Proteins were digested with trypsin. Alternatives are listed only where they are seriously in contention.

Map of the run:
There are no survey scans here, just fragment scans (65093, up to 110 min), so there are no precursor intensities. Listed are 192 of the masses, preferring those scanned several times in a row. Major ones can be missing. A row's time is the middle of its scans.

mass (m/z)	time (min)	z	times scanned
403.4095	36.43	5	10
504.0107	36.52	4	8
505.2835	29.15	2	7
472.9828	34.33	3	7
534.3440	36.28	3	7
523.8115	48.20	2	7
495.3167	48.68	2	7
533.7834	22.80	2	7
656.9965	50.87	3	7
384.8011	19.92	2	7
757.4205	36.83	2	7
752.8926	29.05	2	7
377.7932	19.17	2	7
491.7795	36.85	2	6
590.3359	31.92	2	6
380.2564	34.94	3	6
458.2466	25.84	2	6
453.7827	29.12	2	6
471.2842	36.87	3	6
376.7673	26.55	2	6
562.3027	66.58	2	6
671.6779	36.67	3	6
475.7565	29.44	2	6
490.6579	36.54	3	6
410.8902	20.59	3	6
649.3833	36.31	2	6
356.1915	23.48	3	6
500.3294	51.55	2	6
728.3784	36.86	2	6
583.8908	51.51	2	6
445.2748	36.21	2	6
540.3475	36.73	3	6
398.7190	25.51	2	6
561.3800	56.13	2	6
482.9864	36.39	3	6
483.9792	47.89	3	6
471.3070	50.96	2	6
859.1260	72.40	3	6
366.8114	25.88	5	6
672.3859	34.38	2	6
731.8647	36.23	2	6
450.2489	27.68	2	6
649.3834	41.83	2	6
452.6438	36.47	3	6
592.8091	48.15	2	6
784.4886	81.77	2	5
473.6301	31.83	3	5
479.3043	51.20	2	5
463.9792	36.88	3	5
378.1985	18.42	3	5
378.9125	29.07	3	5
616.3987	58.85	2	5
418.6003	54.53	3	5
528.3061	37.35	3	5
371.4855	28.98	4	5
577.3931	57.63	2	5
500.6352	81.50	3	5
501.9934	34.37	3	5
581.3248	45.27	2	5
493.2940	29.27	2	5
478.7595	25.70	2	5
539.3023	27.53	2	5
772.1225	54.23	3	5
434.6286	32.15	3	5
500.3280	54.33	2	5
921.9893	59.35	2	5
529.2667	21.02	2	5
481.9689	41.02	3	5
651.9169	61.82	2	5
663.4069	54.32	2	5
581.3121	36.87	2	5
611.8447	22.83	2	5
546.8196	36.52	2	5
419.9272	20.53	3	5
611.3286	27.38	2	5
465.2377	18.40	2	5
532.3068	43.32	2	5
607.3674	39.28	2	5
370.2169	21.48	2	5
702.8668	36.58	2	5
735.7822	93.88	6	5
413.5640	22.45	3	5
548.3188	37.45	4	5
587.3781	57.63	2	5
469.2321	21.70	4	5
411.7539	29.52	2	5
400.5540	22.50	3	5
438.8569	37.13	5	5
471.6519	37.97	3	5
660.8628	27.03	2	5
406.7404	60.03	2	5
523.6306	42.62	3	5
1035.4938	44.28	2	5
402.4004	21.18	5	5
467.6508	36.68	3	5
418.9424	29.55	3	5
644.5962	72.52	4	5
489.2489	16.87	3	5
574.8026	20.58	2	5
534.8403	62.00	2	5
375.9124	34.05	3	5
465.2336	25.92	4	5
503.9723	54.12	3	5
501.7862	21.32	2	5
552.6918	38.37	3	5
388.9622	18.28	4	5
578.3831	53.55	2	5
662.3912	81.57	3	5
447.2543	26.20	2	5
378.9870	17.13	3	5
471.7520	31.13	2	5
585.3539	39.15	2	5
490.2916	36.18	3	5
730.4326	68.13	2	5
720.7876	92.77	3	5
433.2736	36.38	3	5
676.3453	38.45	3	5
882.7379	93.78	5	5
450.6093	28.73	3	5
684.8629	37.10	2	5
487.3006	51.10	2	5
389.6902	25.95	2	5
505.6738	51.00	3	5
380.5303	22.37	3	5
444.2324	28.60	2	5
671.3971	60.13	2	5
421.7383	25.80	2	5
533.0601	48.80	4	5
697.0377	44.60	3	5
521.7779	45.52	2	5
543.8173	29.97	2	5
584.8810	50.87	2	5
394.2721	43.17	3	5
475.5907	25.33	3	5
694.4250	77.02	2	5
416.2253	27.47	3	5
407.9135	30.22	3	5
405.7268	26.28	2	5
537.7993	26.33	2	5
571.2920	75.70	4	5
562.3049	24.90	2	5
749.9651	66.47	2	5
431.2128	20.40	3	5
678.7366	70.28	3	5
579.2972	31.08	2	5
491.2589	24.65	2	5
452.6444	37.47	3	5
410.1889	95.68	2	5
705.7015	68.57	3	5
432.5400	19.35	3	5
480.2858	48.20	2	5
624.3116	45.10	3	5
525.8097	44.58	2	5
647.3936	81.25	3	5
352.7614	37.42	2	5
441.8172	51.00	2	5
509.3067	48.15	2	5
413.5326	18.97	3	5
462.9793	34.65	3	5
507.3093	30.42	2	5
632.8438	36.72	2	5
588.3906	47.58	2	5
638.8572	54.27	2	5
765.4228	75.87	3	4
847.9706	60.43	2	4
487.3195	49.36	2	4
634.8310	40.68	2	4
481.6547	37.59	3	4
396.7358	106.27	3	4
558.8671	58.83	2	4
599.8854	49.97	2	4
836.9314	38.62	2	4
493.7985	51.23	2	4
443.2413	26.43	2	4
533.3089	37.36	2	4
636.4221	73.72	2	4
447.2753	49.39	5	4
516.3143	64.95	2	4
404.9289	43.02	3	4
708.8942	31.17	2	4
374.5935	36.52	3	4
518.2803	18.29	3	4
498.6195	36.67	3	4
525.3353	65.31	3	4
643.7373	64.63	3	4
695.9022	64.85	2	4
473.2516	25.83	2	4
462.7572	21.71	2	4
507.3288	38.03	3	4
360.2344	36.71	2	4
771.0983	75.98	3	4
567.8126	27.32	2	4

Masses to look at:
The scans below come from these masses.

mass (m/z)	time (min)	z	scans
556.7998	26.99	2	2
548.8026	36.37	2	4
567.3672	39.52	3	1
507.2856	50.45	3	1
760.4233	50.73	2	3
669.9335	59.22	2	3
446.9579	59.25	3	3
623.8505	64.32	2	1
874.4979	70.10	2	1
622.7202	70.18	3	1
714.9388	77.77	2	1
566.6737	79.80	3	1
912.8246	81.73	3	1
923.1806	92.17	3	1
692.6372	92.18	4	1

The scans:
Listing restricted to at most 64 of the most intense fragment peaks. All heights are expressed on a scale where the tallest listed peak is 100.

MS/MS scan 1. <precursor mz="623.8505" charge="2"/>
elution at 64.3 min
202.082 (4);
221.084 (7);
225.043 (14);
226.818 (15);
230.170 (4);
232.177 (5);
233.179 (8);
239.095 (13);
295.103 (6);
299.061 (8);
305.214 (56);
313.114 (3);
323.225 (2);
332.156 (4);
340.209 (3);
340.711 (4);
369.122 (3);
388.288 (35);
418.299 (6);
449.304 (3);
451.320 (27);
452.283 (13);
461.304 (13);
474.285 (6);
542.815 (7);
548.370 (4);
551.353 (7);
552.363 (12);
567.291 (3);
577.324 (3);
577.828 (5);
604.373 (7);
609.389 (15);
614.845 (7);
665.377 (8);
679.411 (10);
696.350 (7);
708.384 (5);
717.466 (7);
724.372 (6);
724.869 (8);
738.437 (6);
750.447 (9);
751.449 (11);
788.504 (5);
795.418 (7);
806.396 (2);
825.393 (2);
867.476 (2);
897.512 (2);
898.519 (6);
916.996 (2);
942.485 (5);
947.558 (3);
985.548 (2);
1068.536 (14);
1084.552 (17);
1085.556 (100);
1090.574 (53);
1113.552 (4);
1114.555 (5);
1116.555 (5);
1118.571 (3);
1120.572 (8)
Marked peaks:
cleaved tag	305.21
b1	452.28
b4 isotope	751.45
b3	679.41
b4	750.45
b2	551.35
b5 isotope	898.52
y3-17	332.16
y5	567.29
b5	897.51
Sequence: [+304.2071]-FVQAFSSR at M+1, probability 0.60; alternatively another sequence or form, probability 0.40

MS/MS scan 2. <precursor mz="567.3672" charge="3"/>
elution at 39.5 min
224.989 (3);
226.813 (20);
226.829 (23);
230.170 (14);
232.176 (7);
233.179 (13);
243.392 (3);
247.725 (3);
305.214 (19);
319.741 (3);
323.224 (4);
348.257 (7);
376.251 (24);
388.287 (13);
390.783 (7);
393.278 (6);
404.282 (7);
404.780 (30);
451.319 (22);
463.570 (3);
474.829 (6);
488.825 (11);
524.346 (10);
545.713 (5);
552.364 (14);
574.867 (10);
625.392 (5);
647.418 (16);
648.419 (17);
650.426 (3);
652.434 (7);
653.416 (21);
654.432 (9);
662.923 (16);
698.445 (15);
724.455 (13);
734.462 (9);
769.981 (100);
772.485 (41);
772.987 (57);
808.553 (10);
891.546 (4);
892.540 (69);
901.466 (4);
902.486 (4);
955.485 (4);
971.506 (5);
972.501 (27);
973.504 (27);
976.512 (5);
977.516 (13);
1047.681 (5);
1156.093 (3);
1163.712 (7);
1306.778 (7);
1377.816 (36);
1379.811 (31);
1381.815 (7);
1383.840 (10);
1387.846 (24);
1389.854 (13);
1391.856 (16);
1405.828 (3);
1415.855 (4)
Marked peaks:
y6	892.54
b2^2+	404.78
b1	376.25
y1	451.32
y3	653.42
cleaved tag	305.21
y7^2+	662.92
y2	552.36
y4	724.46
b4^2+	488.83
b5^2+	524.35
b2	808.55
b6^2+	574.87
a1	348.26
b5	1047.68
b7^2+	625.39
Sequence: [+304.2071]-AK[+304.2071]PAATTK[+304.2071], probability 0.99

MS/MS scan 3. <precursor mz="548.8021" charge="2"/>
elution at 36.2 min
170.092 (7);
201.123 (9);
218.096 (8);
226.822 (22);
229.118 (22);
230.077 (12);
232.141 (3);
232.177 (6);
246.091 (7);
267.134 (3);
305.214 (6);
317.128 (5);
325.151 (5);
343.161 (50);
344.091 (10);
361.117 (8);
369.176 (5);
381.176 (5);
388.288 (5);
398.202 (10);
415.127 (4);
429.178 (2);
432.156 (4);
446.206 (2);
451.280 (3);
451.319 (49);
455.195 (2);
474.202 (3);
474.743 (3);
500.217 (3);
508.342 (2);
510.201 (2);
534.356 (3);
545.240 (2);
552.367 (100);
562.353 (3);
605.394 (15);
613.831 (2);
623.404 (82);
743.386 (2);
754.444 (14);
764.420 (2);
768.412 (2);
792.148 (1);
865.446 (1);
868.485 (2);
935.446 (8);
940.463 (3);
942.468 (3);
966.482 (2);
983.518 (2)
Marked peaks:
y2	552.37
y3	623.40
b3	343.16
y1	451.32
b2	229.12
y3-18	605.39
y4	754.44
internal DN	230.08
a2	201.12
internal DNM	361.12
internal NM-28	218.10
internal NM	246.09
cleaved tag	305.21
internal NMA	317.13
b3-18	325.15
internal DNMA	432.16
y2-18	534.36
b4	474.20
y5	868.49
a4	446.21
y6-17	966.48
b5	545.24
y6	983.52
Sequence: LDNMATK[+304.2071], probability 0.99

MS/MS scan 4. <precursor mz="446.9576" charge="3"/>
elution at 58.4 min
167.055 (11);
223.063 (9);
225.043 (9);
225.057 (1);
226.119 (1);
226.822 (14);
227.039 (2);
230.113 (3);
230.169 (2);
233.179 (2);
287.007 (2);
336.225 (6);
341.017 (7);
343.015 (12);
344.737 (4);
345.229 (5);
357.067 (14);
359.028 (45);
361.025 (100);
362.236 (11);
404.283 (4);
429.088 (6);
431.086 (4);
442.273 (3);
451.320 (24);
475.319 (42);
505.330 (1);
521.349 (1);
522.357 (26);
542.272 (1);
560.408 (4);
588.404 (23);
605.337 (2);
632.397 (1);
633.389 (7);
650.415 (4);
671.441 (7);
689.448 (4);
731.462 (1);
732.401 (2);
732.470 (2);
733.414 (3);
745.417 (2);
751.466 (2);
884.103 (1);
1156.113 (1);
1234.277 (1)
Marked peaks:
b2	475.32
y2	522.36
y1	451.32
b3	588.40
b1	362.24
b4-18	671.44
y3-17	633.39
a3	560.41
b4	689.45
y3	650.42
y4	751.47
y2-17	505.33
Sequence: [+304.2071]-GLLTQAK[+304.2071], probability 0.99

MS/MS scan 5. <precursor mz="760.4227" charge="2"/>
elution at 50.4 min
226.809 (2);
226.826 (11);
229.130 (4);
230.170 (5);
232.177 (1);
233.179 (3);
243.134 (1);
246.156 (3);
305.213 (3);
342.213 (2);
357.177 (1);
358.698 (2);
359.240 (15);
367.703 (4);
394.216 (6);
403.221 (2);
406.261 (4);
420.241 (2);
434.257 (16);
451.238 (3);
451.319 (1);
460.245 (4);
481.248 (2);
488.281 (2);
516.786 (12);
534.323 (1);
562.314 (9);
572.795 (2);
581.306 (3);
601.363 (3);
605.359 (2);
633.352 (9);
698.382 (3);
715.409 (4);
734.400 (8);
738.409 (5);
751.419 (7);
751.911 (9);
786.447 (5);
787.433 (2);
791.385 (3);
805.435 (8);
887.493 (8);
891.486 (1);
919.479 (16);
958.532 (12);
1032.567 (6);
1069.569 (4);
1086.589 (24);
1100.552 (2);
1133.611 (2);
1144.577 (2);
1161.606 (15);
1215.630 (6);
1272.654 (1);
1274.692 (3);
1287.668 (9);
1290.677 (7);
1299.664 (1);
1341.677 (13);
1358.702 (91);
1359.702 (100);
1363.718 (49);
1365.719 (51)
Marked peaks:
y10	1086.59
b1	434.26
b6	919.48
b8	1161.61
y3	359.24
y9	958.53
b2	562.31
p-17^2+	751.91
b3	633.35
y8	887.49
b4	734.40
b5	805.44
p-18^2+	751.42
b7	1032.57
y7	786.45
a1	406.26
y10-17	1069.57
y2-17	229.13
y6	715.41
y6-17	698.38
cleaved tag	305.21
b9	1274.69
y2	246.16
y5	601.36
b8-17	1144.58
y3-17	342.21
y4	488.28
a3	605.36
b5-18	787.43
a8	1133.61
internal NLE	357.18
a6	891.49
a2	534.32
Sequence: [+304.2071]-EQATANLEIAR, probability 0.99

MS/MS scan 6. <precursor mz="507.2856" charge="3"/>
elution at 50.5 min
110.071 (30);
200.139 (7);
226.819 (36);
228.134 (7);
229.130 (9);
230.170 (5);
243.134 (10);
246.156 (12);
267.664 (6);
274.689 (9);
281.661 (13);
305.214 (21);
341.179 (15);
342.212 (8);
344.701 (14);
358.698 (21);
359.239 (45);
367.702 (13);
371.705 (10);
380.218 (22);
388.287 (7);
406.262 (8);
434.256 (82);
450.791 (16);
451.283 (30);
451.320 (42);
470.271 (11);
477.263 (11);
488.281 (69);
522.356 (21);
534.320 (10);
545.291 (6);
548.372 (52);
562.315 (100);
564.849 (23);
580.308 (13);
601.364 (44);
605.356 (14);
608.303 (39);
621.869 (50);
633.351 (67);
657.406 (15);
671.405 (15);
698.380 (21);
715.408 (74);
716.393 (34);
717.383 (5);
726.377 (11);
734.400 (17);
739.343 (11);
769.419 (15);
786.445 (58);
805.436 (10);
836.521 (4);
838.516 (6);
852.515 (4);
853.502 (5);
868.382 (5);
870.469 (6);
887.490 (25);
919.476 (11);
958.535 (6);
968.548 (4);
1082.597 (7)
Same neutral mass as scan 5, at another charge and at about the same time. Shared peaks include that scan's y2, y3, y4, y5, y6, y7, y8 and y9.
Marked peaks:
b2	562.32
b1	434.26
y6	715.41
y4	488.28
b3	633.35
y7	786.45
y3	359.24
y5	601.36
b4-18	716.39
y8	887.49
cleaved tag	305.21
y6-17	698.38
b4	734.40
y7-17	769.42
a3	605.36
y2	246.16
b6	919.48
y4-18	470.27
b5	805.44
a2	534.32
internal LE	243.13
y2-17	229.13
a1	406.26
y3-17	342.21
internal NL-28	200.14
internal NL	228.13
y8-17	870.47
b2-17	545.29
y9	958.54
Sequence: [+304.2071]-EQATANLEIAR, probability 0.99

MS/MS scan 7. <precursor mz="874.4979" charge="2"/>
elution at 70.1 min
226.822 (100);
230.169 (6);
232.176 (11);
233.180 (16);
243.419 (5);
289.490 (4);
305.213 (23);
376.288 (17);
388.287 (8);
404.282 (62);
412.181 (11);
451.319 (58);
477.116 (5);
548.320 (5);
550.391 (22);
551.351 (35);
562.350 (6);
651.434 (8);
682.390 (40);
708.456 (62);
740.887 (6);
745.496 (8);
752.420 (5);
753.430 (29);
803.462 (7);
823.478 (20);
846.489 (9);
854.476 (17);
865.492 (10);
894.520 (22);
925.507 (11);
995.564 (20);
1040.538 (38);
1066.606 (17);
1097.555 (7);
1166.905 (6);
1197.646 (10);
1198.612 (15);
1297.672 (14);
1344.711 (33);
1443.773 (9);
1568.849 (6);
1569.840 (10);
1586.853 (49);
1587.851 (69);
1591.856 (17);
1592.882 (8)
Marked peaks:
b1	404.28
y4	708.46
y1	451.32
b3	682.39
b7	1040.54
b2	551.35
y10	1344.71
b4	753.43
cleaved tag	305.21
y2	550.39
y6	894.52
y5	823.48
y7	995.56
a1	376.29
y8	1066.61
b5	854.48
b9	1198.61
b10	1297.67
b6	925.51
y9	1197.65
p-18^2+	865.49
y3	651.43
b8	1097.56
Sequence: [+304.2071]-VFMATAN[+0.9840]GTVK[+304.2071], probability 0.99

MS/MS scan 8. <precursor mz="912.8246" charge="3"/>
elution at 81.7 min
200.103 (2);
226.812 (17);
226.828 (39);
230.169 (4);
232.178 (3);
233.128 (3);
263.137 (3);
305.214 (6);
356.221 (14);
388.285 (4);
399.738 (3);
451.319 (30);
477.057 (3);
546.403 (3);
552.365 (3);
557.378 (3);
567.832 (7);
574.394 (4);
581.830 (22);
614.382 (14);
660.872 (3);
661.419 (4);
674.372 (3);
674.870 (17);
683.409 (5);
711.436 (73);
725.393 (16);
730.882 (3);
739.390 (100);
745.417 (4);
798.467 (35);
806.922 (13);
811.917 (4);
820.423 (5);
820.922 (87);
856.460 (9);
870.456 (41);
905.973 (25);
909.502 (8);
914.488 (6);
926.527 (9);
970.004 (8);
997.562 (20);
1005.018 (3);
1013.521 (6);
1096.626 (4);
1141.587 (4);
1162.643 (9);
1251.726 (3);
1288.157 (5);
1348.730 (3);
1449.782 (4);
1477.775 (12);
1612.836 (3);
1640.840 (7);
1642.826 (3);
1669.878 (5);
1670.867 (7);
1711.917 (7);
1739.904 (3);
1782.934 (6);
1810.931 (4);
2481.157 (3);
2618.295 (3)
Marked peaks:
b9^2+	739.39
b10^2+	820.92
y3	711.44
b11^2+	870.46
y4	798.47
y1	451.32
b12^2+	905.97
b7^2+	581.83
y6	997.56
b8^2+	674.87
y2	614.38
y3^2+	356.22
b9	1477.78
b7	1162.64
y5	926.53
b13^2+	970.00
y5-17	909.50
a11	1711.92
b10	1640.84
cleaved tag	305.21
b14^2+	1013.52
b2	574.39
a9	1449.78
b10-18^2+	811.92
y7	1096.63
b12	1810.93
b11	1739.90
b8	1348.73
a10	1612.84
b9-17^2+	730.88
a2	546.40
y4^2+	399.74
b2-17	557.38
internal YV	263.14
internal AQ	200.10
Sequence: [+304.2071]-RLPFTNEWEYVAQSPYK[+304.2071], probability 0.99

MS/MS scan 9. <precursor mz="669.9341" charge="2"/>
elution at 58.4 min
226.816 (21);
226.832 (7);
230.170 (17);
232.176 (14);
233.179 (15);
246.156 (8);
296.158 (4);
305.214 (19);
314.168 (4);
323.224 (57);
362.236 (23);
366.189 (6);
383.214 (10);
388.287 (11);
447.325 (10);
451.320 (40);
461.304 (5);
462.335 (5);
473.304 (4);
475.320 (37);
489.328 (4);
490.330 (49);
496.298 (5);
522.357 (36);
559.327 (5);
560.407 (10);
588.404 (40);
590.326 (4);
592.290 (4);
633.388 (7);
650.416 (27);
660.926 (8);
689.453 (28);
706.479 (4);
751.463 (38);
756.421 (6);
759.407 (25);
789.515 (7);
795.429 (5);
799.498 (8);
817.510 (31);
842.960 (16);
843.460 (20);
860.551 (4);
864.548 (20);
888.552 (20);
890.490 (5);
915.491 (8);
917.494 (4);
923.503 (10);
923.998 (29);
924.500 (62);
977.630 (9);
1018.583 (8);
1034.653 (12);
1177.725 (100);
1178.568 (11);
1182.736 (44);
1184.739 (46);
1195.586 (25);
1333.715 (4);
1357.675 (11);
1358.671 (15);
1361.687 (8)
The same neutral mass as scan 4, in a different charge state and at about the same time. Recurring here: that scan's b1, b2, b3, b4, y1, y2, y3 and y4.
Marked peaks:
b3	588.40
y1	451.32
y4	751.46
b2	475.32
y2	522.36
b5	817.51
b4	689.45
y3	650.42
b1	362.24
b6	888.55
y5	864.55
cleaved tag	305.21
a2	447.33
a3	560.41
y6	977.63
p-18^2+	660.93
b5-18	799.50
a5	789.52
y3-17	633.39
a6	860.55
Sequence: [+304.2071]-GLLTQAK[+304.2071], probability 0.99

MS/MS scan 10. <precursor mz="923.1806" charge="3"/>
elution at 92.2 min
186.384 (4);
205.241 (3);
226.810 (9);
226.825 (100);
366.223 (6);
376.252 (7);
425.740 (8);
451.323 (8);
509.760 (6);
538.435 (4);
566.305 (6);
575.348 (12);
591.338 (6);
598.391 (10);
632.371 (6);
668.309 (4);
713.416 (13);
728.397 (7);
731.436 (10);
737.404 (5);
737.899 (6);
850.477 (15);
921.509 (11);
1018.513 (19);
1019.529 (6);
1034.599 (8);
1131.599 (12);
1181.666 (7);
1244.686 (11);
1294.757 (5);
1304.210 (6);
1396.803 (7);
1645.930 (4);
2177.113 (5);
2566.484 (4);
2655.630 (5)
Marked peaks:
b8	1018.51
y4	850.48
y3	713.42
b3	575.35
b9	1131.60
b10	1244.69
y5	921.51
b5	731.44
y2	598.39
y4^2+	425.74
y6	1034.60
y1	451.32
b1	376.25
y7	1181.67
b4	632.37
y7^2+	591.34
y8	1294.76
Sequence: [+304.2071]-AAQGVGDDLLQTLFLAHDFK[+304.2071], probability 0.99

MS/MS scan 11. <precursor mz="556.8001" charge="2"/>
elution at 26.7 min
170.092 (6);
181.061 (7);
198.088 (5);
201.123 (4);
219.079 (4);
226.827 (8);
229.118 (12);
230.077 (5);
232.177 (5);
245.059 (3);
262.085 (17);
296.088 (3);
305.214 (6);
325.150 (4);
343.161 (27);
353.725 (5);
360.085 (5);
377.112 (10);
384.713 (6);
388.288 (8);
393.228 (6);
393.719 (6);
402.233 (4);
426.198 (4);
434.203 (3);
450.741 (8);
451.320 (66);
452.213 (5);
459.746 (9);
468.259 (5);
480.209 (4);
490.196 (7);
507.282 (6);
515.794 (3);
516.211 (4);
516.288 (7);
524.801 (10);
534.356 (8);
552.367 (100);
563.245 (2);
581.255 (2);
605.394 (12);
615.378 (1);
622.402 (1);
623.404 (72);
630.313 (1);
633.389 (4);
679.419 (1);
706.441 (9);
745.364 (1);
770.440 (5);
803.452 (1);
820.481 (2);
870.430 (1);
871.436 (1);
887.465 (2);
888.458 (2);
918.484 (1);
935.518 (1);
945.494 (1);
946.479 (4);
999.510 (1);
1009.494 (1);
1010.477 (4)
Relative to scan 3, this peptide measures about 16.00 Da heavier. Shared peaks include scan 3's b2, b3, y1, y2 and y3. Shifted by that mass: that scan's b4 to 490.20, y4 to 770.44, y6 to 999.51.
Marked peaks:
y2	552.37
y3	623.40
y1	451.32
b3	343.16
internal NM[+15.9949]	262.09
y3-18	605.39
b2	229.12
p-64^2+	524.80
internal DNM[+15.9949]	377.11
y4-64	706.44
y2-18	534.36
b4	490.20
cleaved tag	305.21
internal DN	230.08
y4	770.44
b3-18	325.15
a2	201.12
internal M[+15.9949]A	219.08
b4-64	426.20
y5-64	820.48
y6	999.51
Sequence: LDNM[+15.9949]ATK[+304.2071], probability 0.99

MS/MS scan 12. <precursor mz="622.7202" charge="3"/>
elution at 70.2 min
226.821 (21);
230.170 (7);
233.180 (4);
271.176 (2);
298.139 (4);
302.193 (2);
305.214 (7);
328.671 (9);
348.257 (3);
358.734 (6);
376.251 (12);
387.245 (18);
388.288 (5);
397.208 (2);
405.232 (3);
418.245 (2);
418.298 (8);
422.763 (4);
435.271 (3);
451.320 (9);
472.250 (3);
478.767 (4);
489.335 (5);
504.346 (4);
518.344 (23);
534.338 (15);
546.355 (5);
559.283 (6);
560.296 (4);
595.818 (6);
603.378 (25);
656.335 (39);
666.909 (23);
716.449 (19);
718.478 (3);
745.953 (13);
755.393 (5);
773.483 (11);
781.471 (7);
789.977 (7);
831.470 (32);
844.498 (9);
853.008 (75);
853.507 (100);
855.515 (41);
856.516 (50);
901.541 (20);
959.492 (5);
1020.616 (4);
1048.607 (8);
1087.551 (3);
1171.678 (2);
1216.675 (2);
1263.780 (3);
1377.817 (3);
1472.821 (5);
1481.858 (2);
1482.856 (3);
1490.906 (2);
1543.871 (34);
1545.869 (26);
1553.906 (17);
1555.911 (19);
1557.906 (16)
Marked peaks:
y7	831.47
b3	603.38
b7^2+	666.91
b4^2+	518.34
b8^2+	716.45
y4	534.34
y10^2+	745.95
b1	376.25
cleaved tag	305.21
b9-17^2+	781.47
b9^2+	789.98
b2	489.34
internal PAE	298.14
y9	1377.82
y3	435.27
a1	348.26
y8	1263.78
y2-17	271.18
internal PAEV	397.21
y3-17	418.25
y10	1490.91
Sequence: [+304.2071]-ALNK[+304.2071]PAEVFLR, probability 0.99

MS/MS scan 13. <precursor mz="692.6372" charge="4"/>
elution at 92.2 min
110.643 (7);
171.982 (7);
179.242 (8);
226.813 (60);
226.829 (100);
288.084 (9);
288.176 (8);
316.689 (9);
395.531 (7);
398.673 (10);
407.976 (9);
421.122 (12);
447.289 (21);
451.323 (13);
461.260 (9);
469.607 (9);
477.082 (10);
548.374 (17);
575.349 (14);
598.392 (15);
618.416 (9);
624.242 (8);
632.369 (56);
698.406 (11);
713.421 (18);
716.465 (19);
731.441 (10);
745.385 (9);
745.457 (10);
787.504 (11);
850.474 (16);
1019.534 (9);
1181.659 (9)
Same neutral mass as scan 10, at another charge and at about the same time. Shared peaks include that scan's b3, b4, b5, y1, y2, y3, y4 and y7.
Marked peaks:
b4	632.37
b2	447.29
y3	713.42
y4	850.47
y2	598.39
b3	575.35
y1	451.32
y9^2+	698.41
b5	731.44
internal GDD	288.08
y5^2+	461.26
b17-17^2+	1019.53
y7	1181.66
Sequence: [+304.2071]-AAQGVGDDLLQTLFLAHDFK[+304.2071], probability 0.99

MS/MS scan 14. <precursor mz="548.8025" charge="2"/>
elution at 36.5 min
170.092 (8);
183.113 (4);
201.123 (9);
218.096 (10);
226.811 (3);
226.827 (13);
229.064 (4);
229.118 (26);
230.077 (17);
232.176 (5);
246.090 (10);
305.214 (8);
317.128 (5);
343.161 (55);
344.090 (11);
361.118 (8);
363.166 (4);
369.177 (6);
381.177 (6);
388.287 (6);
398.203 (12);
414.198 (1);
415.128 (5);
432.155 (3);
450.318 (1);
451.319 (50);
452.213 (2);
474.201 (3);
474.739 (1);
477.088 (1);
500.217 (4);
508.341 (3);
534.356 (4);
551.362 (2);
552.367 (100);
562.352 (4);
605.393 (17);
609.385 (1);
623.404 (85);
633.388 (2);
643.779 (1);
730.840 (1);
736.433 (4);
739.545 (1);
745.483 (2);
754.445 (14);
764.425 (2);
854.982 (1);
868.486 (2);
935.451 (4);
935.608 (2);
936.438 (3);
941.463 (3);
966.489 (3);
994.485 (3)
The same precursor as scan 3 and at about the same time. Recurring here: that scan's b2, b3, b4, y1, y2, y3, y4 and y5.
Marked peaks:
y2	552.37
y3	623.40
b3	343.16
y1	451.32
b2	229.12
internal DN	230.08
y3-18	605.39
y4	754.45
internal NM	246.09
internal NM-28	218.10
a2	201.12
internal DNM	361.12
cleaved tag	305.21
internal NMA	317.13
y2-18	534.36
y4-18	736.43
internal DNMA	432.16
b4	474.20
y6-17	966.49
y5	868.49
Sequence: LDNMATK[+304.2071], probability 0.98

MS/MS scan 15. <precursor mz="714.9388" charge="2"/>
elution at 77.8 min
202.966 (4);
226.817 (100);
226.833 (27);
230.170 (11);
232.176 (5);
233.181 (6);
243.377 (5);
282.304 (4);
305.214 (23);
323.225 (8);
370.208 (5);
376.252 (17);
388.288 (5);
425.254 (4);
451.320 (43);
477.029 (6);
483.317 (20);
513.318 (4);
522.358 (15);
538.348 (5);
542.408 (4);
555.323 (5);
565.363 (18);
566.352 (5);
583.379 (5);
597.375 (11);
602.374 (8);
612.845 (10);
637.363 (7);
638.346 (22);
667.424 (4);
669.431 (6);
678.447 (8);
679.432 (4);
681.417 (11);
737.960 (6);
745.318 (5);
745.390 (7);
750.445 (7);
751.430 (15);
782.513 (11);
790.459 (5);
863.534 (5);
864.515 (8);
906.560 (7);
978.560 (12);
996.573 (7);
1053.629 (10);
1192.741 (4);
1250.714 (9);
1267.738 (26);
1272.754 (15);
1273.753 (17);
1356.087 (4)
Marked peaks:
y1	451.32
cleaved tag	305.21
b3	638.35
y2	565.36
b1	376.25
b4	751.43
b6	978.56
y6	1053.63
b5	864.52
y3	678.45
y5	906.56
Sequence: [+304.2071]-AFN[+0.9840]LLNK[+304.2071], probability 0.90; alternatively [+304.2071]-AFNLLN[+0.9840]K[+304.2071], probability 0.10
The fragments leave the site open.

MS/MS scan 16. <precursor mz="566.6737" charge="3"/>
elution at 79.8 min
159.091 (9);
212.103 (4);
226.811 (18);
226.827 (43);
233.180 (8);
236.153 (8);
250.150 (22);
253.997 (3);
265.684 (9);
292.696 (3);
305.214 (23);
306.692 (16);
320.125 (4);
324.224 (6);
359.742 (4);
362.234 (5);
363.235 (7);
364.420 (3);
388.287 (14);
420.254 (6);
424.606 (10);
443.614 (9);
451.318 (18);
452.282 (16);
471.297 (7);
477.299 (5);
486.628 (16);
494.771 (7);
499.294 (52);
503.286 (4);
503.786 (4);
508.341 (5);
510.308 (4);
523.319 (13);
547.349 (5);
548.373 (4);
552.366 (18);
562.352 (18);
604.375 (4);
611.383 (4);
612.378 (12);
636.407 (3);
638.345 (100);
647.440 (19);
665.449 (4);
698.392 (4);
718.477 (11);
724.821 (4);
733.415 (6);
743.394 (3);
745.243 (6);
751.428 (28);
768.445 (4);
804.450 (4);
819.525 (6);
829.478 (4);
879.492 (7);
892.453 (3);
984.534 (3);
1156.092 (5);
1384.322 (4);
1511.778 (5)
Marked peaks: none made
Sequence: no reliable match

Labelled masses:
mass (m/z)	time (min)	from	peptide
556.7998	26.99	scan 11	LDNM[+15.9949]ATK[+304.2071]
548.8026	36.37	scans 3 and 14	LDNMATK[+304.2071]
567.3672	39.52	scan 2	[+304.2071]-AK[+304.2071]PAATTK[+304.2071]
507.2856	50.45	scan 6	[+304.2071]-EQATANLEIAR
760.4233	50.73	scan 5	[+304.2071]-EQATANLEIAR
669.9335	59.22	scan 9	[+304.2071]-GLLTQAK[+304.2071]
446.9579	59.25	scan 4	[+304.2071]-GLLTQAK[+304.2071]
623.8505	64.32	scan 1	[+304.2071]-FVQAFSSR at M+1 (uncertain)
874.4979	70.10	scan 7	[+304.2071]-VFMATAN[+0.9840]GTVK[+304.2071]
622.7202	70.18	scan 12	[+304.2071]-ALNK[+304.2071]PAEVFLR
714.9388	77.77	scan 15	[+304.2071]-AFN[+0.9840]LLNK[+304.2071] (site uncertain)
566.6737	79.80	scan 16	unknown
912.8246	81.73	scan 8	[+304.2071]-RLPFTNEWEYVAQSPYK[+304.2071]
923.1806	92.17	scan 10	[+304.2071]-AAQGVGDDLLQTLFLAHDFK[+304.2071]
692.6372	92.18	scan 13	[+304.2071]-AAQGVGDDLLQTLFLAHDFK[+304.2071]